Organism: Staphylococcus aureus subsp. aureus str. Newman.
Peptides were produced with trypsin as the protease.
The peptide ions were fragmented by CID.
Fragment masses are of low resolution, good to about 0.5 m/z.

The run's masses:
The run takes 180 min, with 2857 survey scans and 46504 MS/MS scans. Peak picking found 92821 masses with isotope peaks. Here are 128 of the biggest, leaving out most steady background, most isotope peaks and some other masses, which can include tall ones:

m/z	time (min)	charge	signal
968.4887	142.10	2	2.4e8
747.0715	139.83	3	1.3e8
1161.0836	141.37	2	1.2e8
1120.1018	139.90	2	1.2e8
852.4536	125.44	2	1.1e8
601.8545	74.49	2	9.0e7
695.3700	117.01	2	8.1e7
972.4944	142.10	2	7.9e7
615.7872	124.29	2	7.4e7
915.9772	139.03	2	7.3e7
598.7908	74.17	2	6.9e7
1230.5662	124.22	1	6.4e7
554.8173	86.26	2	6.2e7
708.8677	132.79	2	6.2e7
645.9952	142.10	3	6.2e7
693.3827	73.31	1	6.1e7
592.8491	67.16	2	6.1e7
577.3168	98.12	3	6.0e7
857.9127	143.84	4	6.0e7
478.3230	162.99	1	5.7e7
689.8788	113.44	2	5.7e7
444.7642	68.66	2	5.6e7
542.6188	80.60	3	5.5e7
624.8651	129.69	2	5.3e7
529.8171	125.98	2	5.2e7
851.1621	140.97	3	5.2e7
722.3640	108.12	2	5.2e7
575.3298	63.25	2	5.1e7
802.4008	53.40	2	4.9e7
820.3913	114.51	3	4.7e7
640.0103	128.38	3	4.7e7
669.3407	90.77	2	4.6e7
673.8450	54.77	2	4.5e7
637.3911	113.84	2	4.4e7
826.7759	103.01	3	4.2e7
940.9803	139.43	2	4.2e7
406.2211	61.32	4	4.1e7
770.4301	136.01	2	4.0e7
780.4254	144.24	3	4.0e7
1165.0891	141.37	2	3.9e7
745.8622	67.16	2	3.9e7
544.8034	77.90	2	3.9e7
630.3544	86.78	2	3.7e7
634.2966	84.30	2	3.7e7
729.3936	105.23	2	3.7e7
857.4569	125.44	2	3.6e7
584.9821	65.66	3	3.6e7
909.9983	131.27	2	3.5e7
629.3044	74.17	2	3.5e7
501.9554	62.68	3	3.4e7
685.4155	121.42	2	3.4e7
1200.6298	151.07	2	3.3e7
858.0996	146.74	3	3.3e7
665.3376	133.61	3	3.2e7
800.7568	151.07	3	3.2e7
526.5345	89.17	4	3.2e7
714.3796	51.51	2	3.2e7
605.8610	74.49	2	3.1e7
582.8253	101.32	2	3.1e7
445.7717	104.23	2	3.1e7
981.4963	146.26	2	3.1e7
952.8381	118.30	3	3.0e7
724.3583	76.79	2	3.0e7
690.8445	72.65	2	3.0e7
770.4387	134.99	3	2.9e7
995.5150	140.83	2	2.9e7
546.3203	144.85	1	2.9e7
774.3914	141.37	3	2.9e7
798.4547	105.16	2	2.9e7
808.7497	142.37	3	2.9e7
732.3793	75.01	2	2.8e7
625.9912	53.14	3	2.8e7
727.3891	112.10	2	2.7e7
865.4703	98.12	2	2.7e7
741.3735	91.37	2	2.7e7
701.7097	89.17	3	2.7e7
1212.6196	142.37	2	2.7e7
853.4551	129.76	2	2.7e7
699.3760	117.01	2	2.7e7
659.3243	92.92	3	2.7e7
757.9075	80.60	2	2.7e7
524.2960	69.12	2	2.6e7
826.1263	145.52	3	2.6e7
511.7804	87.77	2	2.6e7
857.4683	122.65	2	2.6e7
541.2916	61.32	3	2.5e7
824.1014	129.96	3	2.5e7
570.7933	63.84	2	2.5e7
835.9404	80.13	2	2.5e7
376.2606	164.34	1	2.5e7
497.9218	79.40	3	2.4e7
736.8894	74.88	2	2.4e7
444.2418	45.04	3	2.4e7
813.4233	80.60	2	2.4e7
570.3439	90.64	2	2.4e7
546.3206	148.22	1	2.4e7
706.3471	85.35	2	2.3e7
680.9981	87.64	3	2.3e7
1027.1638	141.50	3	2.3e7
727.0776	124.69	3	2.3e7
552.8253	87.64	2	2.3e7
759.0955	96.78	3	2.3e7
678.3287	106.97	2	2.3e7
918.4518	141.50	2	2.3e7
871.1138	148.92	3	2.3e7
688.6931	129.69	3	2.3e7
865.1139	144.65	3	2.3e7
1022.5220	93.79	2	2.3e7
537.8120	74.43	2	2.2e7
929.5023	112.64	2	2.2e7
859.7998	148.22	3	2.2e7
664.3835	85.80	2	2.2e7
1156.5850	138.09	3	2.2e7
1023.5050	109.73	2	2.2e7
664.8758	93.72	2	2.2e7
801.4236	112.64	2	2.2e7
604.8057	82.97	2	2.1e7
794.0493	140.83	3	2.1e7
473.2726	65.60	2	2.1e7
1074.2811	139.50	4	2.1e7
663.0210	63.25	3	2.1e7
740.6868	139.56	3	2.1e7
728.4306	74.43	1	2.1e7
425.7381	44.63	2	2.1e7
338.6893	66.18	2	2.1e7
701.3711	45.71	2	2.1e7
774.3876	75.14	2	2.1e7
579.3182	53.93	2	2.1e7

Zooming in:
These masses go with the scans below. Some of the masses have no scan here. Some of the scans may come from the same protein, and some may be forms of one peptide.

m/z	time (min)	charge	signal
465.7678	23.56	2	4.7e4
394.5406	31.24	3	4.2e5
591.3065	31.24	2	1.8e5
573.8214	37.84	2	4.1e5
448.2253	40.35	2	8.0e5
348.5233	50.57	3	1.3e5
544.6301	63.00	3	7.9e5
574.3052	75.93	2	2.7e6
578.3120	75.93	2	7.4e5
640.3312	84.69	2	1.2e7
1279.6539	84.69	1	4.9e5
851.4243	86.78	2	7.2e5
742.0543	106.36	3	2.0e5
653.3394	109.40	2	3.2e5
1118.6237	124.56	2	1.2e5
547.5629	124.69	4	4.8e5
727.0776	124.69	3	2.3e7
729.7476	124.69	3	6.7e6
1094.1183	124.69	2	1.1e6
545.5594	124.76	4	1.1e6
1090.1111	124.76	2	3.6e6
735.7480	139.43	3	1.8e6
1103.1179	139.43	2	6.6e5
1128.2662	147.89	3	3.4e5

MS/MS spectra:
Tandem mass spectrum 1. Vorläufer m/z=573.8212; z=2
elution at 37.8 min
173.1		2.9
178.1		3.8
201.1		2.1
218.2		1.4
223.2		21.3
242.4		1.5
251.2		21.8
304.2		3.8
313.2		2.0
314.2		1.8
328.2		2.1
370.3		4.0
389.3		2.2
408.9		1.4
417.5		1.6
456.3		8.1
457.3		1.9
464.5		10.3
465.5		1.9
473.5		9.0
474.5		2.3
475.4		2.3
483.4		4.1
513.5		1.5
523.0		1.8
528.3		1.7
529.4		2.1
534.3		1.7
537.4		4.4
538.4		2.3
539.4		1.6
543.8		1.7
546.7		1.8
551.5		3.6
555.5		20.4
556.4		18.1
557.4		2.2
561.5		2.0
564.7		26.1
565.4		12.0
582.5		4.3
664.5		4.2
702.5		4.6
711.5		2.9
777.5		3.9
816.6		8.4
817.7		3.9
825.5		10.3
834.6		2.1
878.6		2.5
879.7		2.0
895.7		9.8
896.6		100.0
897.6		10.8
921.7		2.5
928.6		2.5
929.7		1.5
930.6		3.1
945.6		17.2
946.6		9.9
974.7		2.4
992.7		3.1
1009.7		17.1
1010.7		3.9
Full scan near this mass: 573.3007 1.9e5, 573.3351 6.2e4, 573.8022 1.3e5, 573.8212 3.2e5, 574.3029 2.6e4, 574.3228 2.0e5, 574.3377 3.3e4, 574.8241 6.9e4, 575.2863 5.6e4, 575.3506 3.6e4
Identified fragments: none made
Putative IDs: not identified

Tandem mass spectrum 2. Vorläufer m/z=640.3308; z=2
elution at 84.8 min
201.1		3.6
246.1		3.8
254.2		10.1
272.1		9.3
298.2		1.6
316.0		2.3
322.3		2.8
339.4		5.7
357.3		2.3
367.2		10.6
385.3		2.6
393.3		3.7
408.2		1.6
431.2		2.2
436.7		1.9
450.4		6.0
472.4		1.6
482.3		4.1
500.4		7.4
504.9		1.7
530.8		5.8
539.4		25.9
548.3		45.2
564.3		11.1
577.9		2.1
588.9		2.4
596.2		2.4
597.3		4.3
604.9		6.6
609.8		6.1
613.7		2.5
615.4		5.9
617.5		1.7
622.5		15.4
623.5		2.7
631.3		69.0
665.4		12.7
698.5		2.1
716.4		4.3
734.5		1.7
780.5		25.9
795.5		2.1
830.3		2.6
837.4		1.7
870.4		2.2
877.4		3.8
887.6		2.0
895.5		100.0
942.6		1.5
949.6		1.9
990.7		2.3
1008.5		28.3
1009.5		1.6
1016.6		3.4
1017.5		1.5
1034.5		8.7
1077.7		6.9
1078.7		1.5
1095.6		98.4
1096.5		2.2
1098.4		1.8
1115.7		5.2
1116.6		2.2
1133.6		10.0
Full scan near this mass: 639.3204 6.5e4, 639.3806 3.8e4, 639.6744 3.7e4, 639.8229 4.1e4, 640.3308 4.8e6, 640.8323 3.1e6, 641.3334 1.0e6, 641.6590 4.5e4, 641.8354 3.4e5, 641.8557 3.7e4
Identified fragments: 246.1 -> y2; 254.2 -> b3-H2O; 272.1 -> b3; 357.3 -> a4; 367.2 -> b4-H2O; 385.3 -> b4; 393.3 -> y3; 450.4 -> y4; 482.3 -> b5-H2O; 500.4 -> b5; 539.4 -> y10-H2O++; 548.3 -> y10++; 564.3 -> y5; 597.3 -> b6-H2O; 604.9 -> y11++; 615.4 -> b6; 631.3 -> prec-H2O++; 665.4 -> y6; 698.5 -> b7-H2O; 716.4 -> b7; 780.5 -> y7; 830.3 -> b8; 870.4 -> b9-NH3; 877.4 -> y8-H2O; 895.5 -> y8; 990.7 -> y9-H2O; 1008.5 -> y9; 1009.5 -> y9 isotope; 1016.6 -> b10-H2O; 1034.5 -> b10; 1077.7 -> y10-H2O; 1078.7 -> y10-H2O isotope; 1095.6 -> y10; 1096.5 -> y10 isotope; 1115.7 -> b11-H2O; 1133.6 -> b11
Putative IDs:
1. ALSLDDTNGFVK (prob. 0.99)
Protein: Dihydrolipoyl dehydrogenase (pdhD, P0A0E8)

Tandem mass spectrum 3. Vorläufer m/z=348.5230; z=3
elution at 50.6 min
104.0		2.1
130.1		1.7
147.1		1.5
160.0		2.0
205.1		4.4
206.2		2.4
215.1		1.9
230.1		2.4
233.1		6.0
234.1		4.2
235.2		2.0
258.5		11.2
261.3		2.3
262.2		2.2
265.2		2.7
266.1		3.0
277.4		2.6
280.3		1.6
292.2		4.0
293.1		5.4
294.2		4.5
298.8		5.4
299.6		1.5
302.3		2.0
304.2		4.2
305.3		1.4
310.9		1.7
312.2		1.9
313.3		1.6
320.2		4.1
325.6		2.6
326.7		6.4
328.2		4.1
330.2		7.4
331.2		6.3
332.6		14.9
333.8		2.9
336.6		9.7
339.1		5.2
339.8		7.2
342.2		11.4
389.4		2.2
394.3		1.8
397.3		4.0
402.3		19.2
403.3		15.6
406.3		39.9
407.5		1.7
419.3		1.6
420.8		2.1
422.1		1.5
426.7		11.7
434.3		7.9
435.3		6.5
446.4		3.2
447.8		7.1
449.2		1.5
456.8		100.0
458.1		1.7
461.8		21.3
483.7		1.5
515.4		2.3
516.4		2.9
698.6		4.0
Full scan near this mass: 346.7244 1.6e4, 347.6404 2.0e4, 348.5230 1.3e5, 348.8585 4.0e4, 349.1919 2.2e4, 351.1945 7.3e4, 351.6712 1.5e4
Identified fragments: 205.1 -> a2; 233.1 -> b2; 292.2 -> y5++; 328.2 -> b3-H2O; 406.3 -> y7++; 446.4 -> y4; 456.8 -> y8++
Putative IDs:
1. MTIDHVSIK (prob. 0.99)
Protein: NAD kinase (nadK, A6QFL7)

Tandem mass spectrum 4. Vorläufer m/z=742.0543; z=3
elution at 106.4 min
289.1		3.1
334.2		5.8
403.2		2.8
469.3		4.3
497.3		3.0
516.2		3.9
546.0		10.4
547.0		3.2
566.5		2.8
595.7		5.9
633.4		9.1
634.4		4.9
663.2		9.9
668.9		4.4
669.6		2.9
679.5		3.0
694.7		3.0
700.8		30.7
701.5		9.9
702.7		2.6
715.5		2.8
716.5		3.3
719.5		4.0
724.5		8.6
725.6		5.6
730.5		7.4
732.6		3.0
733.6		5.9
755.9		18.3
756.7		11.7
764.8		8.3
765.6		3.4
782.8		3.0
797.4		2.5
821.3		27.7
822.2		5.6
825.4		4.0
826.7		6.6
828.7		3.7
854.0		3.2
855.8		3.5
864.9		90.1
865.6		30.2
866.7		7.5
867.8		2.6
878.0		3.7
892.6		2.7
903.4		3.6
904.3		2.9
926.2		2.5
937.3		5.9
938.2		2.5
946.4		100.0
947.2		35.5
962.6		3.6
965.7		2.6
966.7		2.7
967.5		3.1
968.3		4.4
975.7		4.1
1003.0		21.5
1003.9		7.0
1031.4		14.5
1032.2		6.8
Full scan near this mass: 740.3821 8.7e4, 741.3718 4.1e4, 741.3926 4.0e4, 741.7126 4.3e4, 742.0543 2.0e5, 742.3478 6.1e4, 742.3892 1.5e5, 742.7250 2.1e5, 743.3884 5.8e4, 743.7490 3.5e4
Identified fragments: 334.2 -> b3; 497.3 -> b4; 546.0 -> y9++; 633.4 -> y5; 634.4 -> y5 isotope; 700.8 -> y12++; 732.6 -> y6; 755.9 -> y13-H2O++ or y13-NH3++; 764.8 -> y13++; 821.3 -> y14++; 825.4 -> b7; 864.9 -> y15++; 946.4 -> y16++; 962.6 -> y8; 1003.0 -> y17++; 1031.4 -> y18++
Putative IDs:
1. YGLYSIQPIVKDDVSEELR (prob. 0.99)
Protein: NmrA-like domain-containing protein (NWMN_2475, A0A0H3KAP5)

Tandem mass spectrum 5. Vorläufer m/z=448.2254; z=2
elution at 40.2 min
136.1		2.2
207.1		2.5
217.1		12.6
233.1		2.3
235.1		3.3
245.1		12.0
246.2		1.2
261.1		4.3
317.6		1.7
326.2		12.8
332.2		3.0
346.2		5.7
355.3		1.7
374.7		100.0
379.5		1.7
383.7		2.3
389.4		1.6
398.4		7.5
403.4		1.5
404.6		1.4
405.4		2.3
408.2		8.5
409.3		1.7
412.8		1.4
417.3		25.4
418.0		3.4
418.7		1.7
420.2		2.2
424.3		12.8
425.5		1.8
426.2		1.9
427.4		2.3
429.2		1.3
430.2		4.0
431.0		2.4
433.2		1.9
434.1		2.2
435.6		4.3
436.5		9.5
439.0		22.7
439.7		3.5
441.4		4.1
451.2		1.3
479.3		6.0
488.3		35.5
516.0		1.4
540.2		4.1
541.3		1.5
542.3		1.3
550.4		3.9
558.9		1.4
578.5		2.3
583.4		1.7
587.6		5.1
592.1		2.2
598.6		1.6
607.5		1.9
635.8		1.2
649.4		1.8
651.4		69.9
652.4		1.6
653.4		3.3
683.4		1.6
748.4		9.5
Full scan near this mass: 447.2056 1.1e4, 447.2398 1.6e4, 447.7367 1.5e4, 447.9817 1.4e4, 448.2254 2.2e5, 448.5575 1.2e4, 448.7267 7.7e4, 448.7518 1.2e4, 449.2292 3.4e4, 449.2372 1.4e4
Identified fragments: 136.1 -> imm(Y); 217.1 -> a2; 245.1 -> b2; 326.2 -> y6++; 346.2 -> y3; 374.7 -> y7++; 408.2 -> b3; 409.3 -> b3 isotope; 417.3 -> y4; 439.0 -> prec-H2O++; 479.3 -> b4; 488.3 -> y5; 550.4 -> b5; 651.4 -> y6; 652.4 -> y6 isotope; 748.4 -> y7
Putative IDs:
1. FPYAANGR (prob. 0.99)
Protein: Dihydrolipoyl dehydrogenase (pdhD, P0A0E8)

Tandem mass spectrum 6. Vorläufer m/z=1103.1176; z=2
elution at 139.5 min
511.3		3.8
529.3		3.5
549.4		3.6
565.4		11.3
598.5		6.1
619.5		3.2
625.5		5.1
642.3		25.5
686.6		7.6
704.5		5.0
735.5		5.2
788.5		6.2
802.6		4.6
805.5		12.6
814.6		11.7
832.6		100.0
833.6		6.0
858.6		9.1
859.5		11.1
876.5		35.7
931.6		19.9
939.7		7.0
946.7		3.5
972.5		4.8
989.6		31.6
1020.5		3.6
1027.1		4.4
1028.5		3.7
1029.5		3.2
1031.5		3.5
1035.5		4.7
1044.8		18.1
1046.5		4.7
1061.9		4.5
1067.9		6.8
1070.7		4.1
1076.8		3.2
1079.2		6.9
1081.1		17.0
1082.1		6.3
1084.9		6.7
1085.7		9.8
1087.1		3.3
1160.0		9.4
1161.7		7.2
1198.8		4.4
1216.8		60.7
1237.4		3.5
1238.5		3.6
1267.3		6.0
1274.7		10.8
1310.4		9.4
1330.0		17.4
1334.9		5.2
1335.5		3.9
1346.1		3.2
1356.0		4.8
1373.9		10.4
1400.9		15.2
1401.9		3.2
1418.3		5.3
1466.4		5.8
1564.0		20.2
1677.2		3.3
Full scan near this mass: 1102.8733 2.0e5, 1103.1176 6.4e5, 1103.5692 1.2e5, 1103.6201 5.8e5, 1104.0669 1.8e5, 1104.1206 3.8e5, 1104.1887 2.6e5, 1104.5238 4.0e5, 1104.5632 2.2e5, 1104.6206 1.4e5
Identified fragments: 511.3 -> b5-H2O; 529.3 -> b5; 565.4 -> y5; 625.5 -> b6-NH3; 642.3 -> b6; 735.5 -> y7; 788.5 -> b7-NH3; 805.5 -> b7; 814.6 -> y8-H2O; 832.6 -> y8; 833.6 -> y8 isotope; 858.6 -> b8-H2O; 859.5 -> b8-NH3; 876.5 -> b8; 931.6 -> y9; 939.7 -> y18++; 989.6 -> b9; 1028.5 -> b10-H2O; 1044.8 -> y10; 1046.5 -> b10; 1160.0 -> y11; 1161.7 -> b11; 1198.8 -> y12-H2O; 1216.8 -> y12; 1274.7 -> b12; 1330.0 -> y13; 1373.9 -> b13; 1400.9 -> y14; 1401.9 -> y14 isotope; 1564.0 -> y15; 1677.2 -> y16
Putative IDs:
1. (+26)-TSISNIYAIGDIVPGLPLAHK (prob. 0.85)
Protein: Dihydrolipoyl dehydrogenase (pdhD, P0A0E8)

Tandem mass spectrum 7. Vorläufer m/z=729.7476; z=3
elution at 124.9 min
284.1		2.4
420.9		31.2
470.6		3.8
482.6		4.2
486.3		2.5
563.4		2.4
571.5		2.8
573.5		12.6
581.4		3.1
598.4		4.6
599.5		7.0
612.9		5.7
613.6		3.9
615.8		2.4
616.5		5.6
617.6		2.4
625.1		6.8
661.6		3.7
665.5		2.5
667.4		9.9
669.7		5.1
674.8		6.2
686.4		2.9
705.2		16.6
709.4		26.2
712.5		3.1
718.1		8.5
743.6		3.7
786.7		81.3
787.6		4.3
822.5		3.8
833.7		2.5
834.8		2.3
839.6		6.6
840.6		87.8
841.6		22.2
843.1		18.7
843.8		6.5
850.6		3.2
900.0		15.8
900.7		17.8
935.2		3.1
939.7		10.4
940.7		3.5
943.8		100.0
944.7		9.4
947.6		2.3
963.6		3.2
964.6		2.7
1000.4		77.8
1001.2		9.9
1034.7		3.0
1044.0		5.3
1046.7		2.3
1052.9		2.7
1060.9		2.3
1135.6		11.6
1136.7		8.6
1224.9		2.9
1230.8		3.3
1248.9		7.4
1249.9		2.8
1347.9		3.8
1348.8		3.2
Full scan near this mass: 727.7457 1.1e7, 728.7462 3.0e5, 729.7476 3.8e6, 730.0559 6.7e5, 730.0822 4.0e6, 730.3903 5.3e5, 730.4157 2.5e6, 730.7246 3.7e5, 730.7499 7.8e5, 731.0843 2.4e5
Identified fragments: 420.9 -> y8++; 486.3 -> b5-NH3; 573.5 -> y5; 598.4 -> b6-H2O; 599.5 -> b6-NH3; 612.9 -> y12++; 616.5 -> b6; 617.6 -> b6 isotope; 625.1 -> b12++; 667.4 -> y19+++; 686.4 -> y6; 705.2 -> y14++; 743.6 -> y7; 786.7 -> y15++; 840.6 -> y8; 841.6 -> y8 isotope; 843.1 -> y16++; 850.6 -> b8; 900.0 -> y17++; 939.7 -> y9; 940.7 -> y9 isotope; 943.8 -> y18++; 963.6 -> b9; 1000.4 -> y19++; 1044.0 -> y20++; 1052.9 -> y10; 1135.6 -> b11; 1136.7 -> b11 isotope; 1224.9 -> y12; 1248.9 -> b12; 1249.9 -> b12 isotope; 1347.9 -> b13; 1348.8 -> b13 isotope
Putative IDs:
1. TSISNIYAIGDIVPGLPLAHK(+8) (prob. 0.99)
Protein: Dihydrolipoyl dehydrogenase (pdhD, P0A0E8)

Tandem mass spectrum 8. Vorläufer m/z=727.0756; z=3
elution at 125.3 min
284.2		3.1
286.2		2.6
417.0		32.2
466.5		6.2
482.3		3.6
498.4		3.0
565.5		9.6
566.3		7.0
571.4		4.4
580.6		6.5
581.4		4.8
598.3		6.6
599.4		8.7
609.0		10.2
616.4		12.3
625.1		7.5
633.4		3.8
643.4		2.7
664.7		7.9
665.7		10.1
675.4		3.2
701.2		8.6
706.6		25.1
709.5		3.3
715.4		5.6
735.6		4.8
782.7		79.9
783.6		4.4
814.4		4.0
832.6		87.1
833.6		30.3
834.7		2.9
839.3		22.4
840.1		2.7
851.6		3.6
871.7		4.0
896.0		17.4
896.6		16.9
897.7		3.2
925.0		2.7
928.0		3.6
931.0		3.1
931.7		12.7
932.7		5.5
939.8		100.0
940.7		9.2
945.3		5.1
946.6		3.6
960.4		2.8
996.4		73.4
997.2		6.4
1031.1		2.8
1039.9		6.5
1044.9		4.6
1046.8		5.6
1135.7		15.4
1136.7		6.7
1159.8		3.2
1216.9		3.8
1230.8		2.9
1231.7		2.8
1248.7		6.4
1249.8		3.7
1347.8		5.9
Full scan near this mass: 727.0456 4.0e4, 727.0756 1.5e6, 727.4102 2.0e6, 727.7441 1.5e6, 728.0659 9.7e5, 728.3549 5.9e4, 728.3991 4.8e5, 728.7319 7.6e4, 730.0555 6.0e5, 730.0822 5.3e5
Relative to scan 7, the neutral mass is about 8.02 Da lighter. Shared peaks include scan 7's b6, b11, b12 and b13. Moved by the same mass, divided by the ion's charge: that scan's y5 to 565.5, y7 to 735.6, y8 to 832.6, y8++ to 417.0, y9 to 931.7.
Identified fragments: 417.0 -> y8++; 466.5 -> y9++; 565.5 -> y5; 580.6 -> y11++; 599.4 -> b6-NH3; 609.0 -> y12++; 616.4 -> b6; 665.7 -> y13++; 701.2 -> y14++; 735.6 -> y7; 782.7 -> y15++; 832.6 -> y8; 833.6 -> y8 isotope; 839.3 -> y16++; 896.0 -> y17++; 931.7 -> y9; 932.7 -> y9 isotope; 939.8 -> y18++; 946.6 -> b9-NH3; 996.4 -> y19++; 1044.9 -> y10; 1135.7 -> b11; 1136.7 -> b11 isotope; 1159.8 -> y11; 1216.9 -> y12; 1230.8 -> b12-H2O; 1248.7 -> b12; 1249.8 -> b12 isotope; 1347.8 -> b13
Putative IDs:
1. TSISNIYAIGDIVPGLPLAHK (prob. 0.99)
Protein: Dihydrolipoyl dehydrogenase (pdhD, P0A0E8)

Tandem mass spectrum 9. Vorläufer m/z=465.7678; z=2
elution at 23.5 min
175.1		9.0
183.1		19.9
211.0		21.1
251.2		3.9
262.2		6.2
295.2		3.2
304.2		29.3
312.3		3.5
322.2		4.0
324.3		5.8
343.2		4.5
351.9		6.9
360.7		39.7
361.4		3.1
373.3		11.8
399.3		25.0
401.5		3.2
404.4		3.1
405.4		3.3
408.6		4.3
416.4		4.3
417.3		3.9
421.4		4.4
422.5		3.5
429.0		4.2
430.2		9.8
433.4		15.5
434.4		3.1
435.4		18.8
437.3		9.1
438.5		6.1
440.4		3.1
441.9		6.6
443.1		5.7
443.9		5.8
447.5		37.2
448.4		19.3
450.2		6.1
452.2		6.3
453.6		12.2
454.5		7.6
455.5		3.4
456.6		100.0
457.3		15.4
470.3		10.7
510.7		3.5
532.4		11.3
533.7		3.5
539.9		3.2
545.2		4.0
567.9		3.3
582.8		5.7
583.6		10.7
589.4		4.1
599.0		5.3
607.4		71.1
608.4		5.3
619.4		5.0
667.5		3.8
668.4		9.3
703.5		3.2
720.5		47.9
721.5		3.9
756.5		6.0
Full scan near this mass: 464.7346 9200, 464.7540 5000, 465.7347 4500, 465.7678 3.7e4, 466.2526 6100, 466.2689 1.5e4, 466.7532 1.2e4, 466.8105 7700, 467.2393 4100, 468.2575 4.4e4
Identified fragments: 175.1 -> y1; 183.1 -> a2; 211.0 -> b2; 304.2 -> y5++; 312.3 -> y2; 324.3 -> b3; 360.7 -> y6++; 399.3 -> y3; 456.6 -> prec-H2O++; 470.3 -> y4; 532.4 -> b5; 589.4 -> y5-H2O; 607.4 -> y5; 608.4 -> y5 isotope; 619.4 -> b6; 720.5 -> y6; 721.5 -> y6 isotope; 756.5 -> b7
Putative IDs:
1. (+26)-ALLHASHR (prob. 0.75)
Protein: Dihydrolipoyl dehydrogenase (pdhD, P0A0E8), if the peptide is right

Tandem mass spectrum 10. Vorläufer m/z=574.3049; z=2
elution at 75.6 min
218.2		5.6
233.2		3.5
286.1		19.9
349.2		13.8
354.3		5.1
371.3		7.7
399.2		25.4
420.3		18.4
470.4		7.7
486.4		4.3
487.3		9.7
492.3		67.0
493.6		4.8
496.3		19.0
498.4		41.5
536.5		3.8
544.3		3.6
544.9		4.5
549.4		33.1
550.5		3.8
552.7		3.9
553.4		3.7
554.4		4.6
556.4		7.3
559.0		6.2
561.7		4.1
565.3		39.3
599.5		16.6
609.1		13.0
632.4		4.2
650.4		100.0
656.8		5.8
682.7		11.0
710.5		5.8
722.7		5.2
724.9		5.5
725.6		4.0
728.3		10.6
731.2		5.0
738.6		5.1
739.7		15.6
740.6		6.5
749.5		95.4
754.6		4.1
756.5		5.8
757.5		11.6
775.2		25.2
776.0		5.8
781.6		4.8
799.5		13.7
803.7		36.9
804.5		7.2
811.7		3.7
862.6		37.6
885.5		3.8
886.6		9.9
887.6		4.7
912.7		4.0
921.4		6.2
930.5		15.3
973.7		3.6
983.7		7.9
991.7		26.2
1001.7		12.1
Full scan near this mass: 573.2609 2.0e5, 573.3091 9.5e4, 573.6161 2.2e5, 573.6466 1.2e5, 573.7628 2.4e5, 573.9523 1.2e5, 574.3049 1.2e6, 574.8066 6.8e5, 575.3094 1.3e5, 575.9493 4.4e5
Identified fragments: 218.2 -> y2; 286.1 -> b3; 349.2 -> y3; 371.3 -> a4; 399.2 -> b4; 420.3 -> y4; 487.3 -> y9-H2O++; 496.3 -> y9++; 498.4 -> b5; 549.4 -> y5; 550.5 -> y5 isotope; 565.3 -> prec-H2O++; 599.5 -> b6; 632.4 -> y6-H2O; 650.4 -> y6; 710.5 -> b7-H2O; 728.3 -> b7; 749.5 -> y7; 781.6 -> b8-H2O; 799.5 -> b8; 862.6 -> y8; 930.5 -> b9; 991.7 -> y9; 1001.7 -> b10
Putative IDs:
1. GVEIVTEAMAK (prob. 0.99)
Protein: Dihydrolipoyl dehydrogenase (pdhD, P0A0E8)

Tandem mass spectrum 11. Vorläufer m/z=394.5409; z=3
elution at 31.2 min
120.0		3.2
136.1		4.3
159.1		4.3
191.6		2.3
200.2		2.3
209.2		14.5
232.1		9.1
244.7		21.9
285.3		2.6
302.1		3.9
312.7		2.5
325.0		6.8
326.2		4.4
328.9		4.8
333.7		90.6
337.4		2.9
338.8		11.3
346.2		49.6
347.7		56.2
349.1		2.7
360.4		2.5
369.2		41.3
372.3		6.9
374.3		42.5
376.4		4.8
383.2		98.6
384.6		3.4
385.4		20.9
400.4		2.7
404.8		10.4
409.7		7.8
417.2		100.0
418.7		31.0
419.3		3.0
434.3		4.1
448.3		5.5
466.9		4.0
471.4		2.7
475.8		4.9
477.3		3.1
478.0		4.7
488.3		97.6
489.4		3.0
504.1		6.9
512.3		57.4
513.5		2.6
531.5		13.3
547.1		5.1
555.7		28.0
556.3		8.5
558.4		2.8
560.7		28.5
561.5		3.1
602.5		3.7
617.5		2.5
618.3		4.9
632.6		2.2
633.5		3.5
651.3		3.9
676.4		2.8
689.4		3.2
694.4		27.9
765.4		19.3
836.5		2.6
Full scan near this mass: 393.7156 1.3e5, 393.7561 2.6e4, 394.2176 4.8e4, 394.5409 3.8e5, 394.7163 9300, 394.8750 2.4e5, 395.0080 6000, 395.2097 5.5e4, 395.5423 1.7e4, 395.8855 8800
Against scan 5, this peptide measures about 286.16 Da heavier. The peaks in common include scan 5's y3, y4, y5 and y6. Shifted by that mass: scan 5's b2 to 531.5 (b5 here), b3 to 694.4 (b6 here), b4 to 765.4 (b7 here), b5 to 836.5 (b8 here).
Identified fragments: 120.0 -> imm(F); 136.1 -> imm(Y); 159.1 -> b2; 209.2 -> y4++; 232.1 -> y2; 244.7 -> y5++; 338.8 -> b6-H2O++; 346.2 -> y3; 347.7 -> b6++; 383.2 -> b7++; 417.2 -> y4; 418.7 -> b8++; 434.3 -> b4; 448.3 -> y8++; 475.8 -> b9++; 488.3 -> y5; 489.4 -> y5 isotope; 512.3 -> y9++; 531.5 -> b5; 555.7 -> y10++; 651.3 -> y6; 694.4 -> b6; 765.4 -> b7; 836.5 -> b8
Putative IDs:
1. ASKFPYAANGR (prob. 0.99)
Protein: Dihydrolipoyl dehydrogenase (pdhD, P0A0E8)

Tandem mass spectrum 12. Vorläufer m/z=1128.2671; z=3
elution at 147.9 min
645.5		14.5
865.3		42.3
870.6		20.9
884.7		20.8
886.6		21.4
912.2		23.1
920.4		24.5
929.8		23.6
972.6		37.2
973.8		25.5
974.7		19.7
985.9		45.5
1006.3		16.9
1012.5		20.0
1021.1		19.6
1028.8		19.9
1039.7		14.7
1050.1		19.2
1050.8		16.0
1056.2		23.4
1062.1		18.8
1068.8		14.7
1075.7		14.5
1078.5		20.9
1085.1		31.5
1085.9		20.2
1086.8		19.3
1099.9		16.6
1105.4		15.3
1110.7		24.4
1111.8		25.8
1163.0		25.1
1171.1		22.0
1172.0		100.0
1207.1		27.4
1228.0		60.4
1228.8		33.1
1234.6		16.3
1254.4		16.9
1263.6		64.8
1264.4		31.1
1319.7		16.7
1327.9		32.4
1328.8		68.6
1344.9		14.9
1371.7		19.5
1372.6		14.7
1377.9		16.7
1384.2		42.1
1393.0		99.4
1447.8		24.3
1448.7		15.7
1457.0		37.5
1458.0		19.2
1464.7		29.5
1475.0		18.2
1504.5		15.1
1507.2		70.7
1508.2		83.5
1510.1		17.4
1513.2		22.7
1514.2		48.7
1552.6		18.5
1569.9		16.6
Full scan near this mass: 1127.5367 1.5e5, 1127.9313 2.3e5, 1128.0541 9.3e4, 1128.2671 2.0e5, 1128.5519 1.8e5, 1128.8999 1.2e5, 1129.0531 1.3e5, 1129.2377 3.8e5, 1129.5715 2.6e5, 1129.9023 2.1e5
Identified fragments: none made
Putative IDs: no reliable match

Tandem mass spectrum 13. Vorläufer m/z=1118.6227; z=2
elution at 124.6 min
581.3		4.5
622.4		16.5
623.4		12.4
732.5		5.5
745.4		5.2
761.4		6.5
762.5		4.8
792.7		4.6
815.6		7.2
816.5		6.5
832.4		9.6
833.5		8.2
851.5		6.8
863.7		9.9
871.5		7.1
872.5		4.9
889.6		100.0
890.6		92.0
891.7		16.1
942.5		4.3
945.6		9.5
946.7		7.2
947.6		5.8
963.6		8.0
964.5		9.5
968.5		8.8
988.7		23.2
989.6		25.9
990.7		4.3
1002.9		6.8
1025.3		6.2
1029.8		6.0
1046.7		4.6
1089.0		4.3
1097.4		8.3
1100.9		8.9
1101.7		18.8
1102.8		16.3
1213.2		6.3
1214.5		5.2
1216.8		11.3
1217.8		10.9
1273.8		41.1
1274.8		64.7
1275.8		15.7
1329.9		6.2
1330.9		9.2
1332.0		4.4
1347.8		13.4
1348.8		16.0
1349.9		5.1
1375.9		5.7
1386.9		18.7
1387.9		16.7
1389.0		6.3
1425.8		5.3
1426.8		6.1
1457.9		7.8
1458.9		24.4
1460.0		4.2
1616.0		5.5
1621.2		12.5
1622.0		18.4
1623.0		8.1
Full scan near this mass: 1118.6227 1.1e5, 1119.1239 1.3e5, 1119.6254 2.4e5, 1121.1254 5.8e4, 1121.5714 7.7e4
Against scan 8, this peptide measures about 57.03 Da heavier. Recurring here: that scan's b13. Shifted by that mass: that scan's y5 to 622.4, y8 to 889.6, y9 to 988.7, y10 to 1101.7, y11 to 1216.8.
Identified fragments: 622.4 -> y5; 761.4 -> b7-H2O; 832.4 -> b8-H2O; 871.5 -> y8-H2O; 889.6 -> y8; 945.6 -> b9-H2O; 963.6 -> b9; 988.7 -> y9; 1101.7 -> y10; 1102.8 -> y10 isotope; 1216.8 -> y11; 1217.8 -> y11 isotope; 1273.8 -> y12; 1329.9 -> b13-H2O; 1347.8 -> b13; 1386.9 -> y13; 1387.9 -> y13 isotope; 1426.8 -> b14-H2O; 1457.9 -> y14
Putative IDs:
1. TSISNIYAIGDIVPGLPLAH(cam)K (prob. 0.65)
Protein: Dihydrolipoyl dehydrogenase (pdhD, P0A0E8), if the peptide is right

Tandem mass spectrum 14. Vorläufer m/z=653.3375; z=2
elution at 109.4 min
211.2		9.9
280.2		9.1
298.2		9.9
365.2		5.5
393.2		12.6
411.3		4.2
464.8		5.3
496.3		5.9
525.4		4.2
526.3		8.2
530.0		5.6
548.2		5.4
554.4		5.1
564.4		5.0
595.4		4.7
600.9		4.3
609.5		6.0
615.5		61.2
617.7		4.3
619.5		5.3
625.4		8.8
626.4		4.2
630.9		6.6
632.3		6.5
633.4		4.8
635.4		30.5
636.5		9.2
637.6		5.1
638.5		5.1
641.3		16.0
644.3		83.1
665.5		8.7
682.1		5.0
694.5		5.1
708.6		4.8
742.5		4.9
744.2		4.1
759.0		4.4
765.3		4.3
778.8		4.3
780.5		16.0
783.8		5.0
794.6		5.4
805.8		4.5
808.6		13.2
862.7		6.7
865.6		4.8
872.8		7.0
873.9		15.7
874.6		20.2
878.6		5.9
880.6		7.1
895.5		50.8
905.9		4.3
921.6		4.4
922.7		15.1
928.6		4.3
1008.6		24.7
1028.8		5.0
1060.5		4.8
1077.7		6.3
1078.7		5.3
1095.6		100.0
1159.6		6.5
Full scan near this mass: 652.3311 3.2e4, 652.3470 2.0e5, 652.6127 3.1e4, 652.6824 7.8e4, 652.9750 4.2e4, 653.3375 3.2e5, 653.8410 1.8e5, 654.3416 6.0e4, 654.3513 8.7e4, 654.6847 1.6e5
Relative to scan 2, the neutral mass is about 26.01 Da heavier. The peaks in common include scan 2's y5, y6, y7, y8, y9 and y10. Shifted by that mass: scan 2's b3 to 298.2, b4 to 411.3, b5 to 526.3, b6 to 641.3, b7 to 742.5.
Identified fragments: 211.2 -> b2; 280.2 -> b3-H2O; 298.2 -> b3; 393.2 -> y3 or b4-H2O; 411.3 -> b4; 526.3 -> b5; 564.4 -> y5; 641.3 -> b6; 644.3 -> prec-H2O++; 665.5 -> y6; 742.5 -> b7; 780.5 -> y7; 895.5 -> y8; 1008.6 -> y9; 1060.5 -> b10; 1095.6 -> y10; 1159.6 -> b11
Putative IDs:
1. (+26)-ALSLDDTNGFVK (prob. 0.65)
Protein: Dihydrolipoyl dehydrogenase (pdhD, P0A0E8), if the peptide is right

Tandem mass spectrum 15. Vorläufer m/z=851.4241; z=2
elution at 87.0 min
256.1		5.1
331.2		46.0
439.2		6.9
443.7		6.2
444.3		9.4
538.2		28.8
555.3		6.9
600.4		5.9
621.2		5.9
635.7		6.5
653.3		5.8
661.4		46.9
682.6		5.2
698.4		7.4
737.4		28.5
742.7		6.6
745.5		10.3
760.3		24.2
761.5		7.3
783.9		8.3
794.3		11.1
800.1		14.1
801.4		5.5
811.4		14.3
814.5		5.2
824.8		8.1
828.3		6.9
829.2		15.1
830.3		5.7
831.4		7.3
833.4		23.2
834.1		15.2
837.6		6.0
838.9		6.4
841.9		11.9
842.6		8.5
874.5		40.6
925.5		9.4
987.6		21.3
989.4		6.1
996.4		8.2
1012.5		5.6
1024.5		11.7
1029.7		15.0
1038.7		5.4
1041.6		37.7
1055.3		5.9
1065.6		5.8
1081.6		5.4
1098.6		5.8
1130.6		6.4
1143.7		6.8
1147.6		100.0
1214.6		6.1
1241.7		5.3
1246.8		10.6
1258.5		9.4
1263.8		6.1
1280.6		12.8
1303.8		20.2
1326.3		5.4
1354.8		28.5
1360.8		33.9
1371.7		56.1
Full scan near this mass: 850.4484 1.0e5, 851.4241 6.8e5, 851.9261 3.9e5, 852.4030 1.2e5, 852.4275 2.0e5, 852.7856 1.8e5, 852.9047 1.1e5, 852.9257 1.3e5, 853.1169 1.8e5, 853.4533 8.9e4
Identified fragments: 331.2 -> y3; 439.2 -> b5-NH3; 444.3 -> y4; 538.2 -> b6-NH3; 555.3 -> b6; 661.4 -> y6; 698.4 -> b7-NH3; 737.4 -> y14++; 794.3 -> y15++; 811.4 -> b8-NH3; 842.6 -> prec-H2O++; 874.5 -> y8; 925.5 -> b9-NH3; 987.6 -> y9; 1024.5 -> b10-NH3; 1041.6 -> b10; 1081.6 -> b11-NH3; 1098.6 -> b11; 1130.6 -> y10-NH3; 1147.6 -> y10; 1241.7 -> b12-NH3; 1246.8 -> y11; 1258.5 -> b12; 1303.8 -> y12; 1360.8 -> y13; 1371.7 -> b13
Putative IDs:
1. (cam)-GNLGGVC(cam)LNVGC(cam)IPSK (prob. 0.50)
Protein: Dihydrolipoyl dehydrogenase (pdhD, P0A0E8), if the peptide is right

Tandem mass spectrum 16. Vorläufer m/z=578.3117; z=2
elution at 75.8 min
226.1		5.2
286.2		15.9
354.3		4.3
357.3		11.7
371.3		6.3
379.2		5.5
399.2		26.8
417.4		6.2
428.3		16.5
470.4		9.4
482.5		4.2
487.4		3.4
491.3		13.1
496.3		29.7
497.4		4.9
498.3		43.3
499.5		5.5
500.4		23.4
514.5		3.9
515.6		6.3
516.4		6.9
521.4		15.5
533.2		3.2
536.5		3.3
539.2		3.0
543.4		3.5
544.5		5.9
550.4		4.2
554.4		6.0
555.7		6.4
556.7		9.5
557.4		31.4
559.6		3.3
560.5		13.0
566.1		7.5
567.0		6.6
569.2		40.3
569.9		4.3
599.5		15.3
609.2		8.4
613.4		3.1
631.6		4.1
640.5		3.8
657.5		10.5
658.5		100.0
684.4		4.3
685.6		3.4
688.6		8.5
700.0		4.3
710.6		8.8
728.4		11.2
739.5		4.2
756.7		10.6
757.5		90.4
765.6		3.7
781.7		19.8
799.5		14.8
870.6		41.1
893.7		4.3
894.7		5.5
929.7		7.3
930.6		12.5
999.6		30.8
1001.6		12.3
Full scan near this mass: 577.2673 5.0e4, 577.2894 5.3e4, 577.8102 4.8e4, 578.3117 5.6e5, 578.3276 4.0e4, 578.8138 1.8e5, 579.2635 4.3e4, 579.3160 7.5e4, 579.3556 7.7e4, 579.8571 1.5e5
Against scan 10, this peptide measures about 8.01 Da heavier. Recurring here: scan 10's b3, b4, b5, b6, b7, b8, b9 and b10. Moved by the same mass: that scan's y2 to 226.1, y3 to 357.3, y4 to 428.3, y5 to 557.4, y6 to 658.5.
Identified fragments: 226.1 -> y2; 286.2 -> b3; 357.3 -> y3; 371.3 -> a4; 399.2 -> b4; 428.3 -> y4; 498.3 -> b5; 499.5 -> b5 isotope; 500.4 -> y9++; 557.4 -> y5; 569.2 -> prec-H2O++; 599.5 -> b6; 658.5 -> y6; 728.4 -> b7; 739.5 -> y7-H2O; 757.5 -> y7; 799.5 -> b8; 870.6 -> y8; 930.6 -> b9; 999.6 -> y9; 1001.6 -> b10
Putative IDs:
1. GVEIVTEAMAK(+8) (prob. 0.99)
Protein: Dihydrolipoyl dehydrogenase (pdhD, P0A0E8)

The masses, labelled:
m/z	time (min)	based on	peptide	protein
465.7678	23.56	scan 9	(+26)-ALLHASHR (uncertain)	pdhD, if the peptide is right
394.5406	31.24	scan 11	ASKFPYAANGR	pdhD
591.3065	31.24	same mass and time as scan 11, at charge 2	ASKFPYAANGR	pdhD
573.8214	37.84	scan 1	no label	-
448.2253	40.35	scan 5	FPYAANGR	pdhD
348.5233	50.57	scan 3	MTIDHVSIK	nadK
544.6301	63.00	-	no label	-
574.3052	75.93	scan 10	GVEIVTEAMAK	pdhD
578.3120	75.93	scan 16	GVEIVTEAMAK(+8)	pdhD
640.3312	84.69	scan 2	ALSLDDTNGFVK	pdhD
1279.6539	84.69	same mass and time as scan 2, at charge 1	ALSLDDTNGFVK	pdhD
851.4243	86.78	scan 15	(cam)-GNLGGVC(cam)LNVGC(cam)IPSK (uncertain)	pdhD, if the peptide is right
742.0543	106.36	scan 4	YGLYSIQPIVKDDVSEELR	NmrA-like domain-containing protein (A0A0H3KAP5)
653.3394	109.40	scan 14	(+26)-ALSLDDTNGFVK (uncertain)	pdhD, if the peptide is right
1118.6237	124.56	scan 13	TSISNIYAIGDIVPGLPLAH(cam)K (uncertain)	pdhD, if the peptide is right
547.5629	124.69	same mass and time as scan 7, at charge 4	TSISNIYAIGDIVPGLPLAHK(+8)	pdhD
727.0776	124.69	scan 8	TSISNIYAIGDIVPGLPLAHK	pdhD
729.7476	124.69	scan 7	TSISNIYAIGDIVPGLPLAHK(+8)	pdhD
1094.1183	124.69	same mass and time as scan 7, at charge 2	TSISNIYAIGDIVPGLPLAHK(+8)	pdhD
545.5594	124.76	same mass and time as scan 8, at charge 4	TSISNIYAIGDIVPGLPLAHK	pdhD
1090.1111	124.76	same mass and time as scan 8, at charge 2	TSISNIYAIGDIVPGLPLAHK	pdhD
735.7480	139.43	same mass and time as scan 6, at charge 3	(+26)-TSISNIYAIGDIVPGLPLAHK	pdhD
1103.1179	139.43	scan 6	(+26)-TSISNIYAIGDIVPGLPLAHK	pdhD
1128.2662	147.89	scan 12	no label	-

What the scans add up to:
- Scans 2, 5, 6, 7, 8, 10, 11 and 16: 5 peptides of Dihydrolipoyl dehydrogenase (pdhD, P0A0E8). These scans cover residues 231-241, 304-324 and 377-399 of its 468 residues. Scans 9, 13, 14 and 15 may belong here too.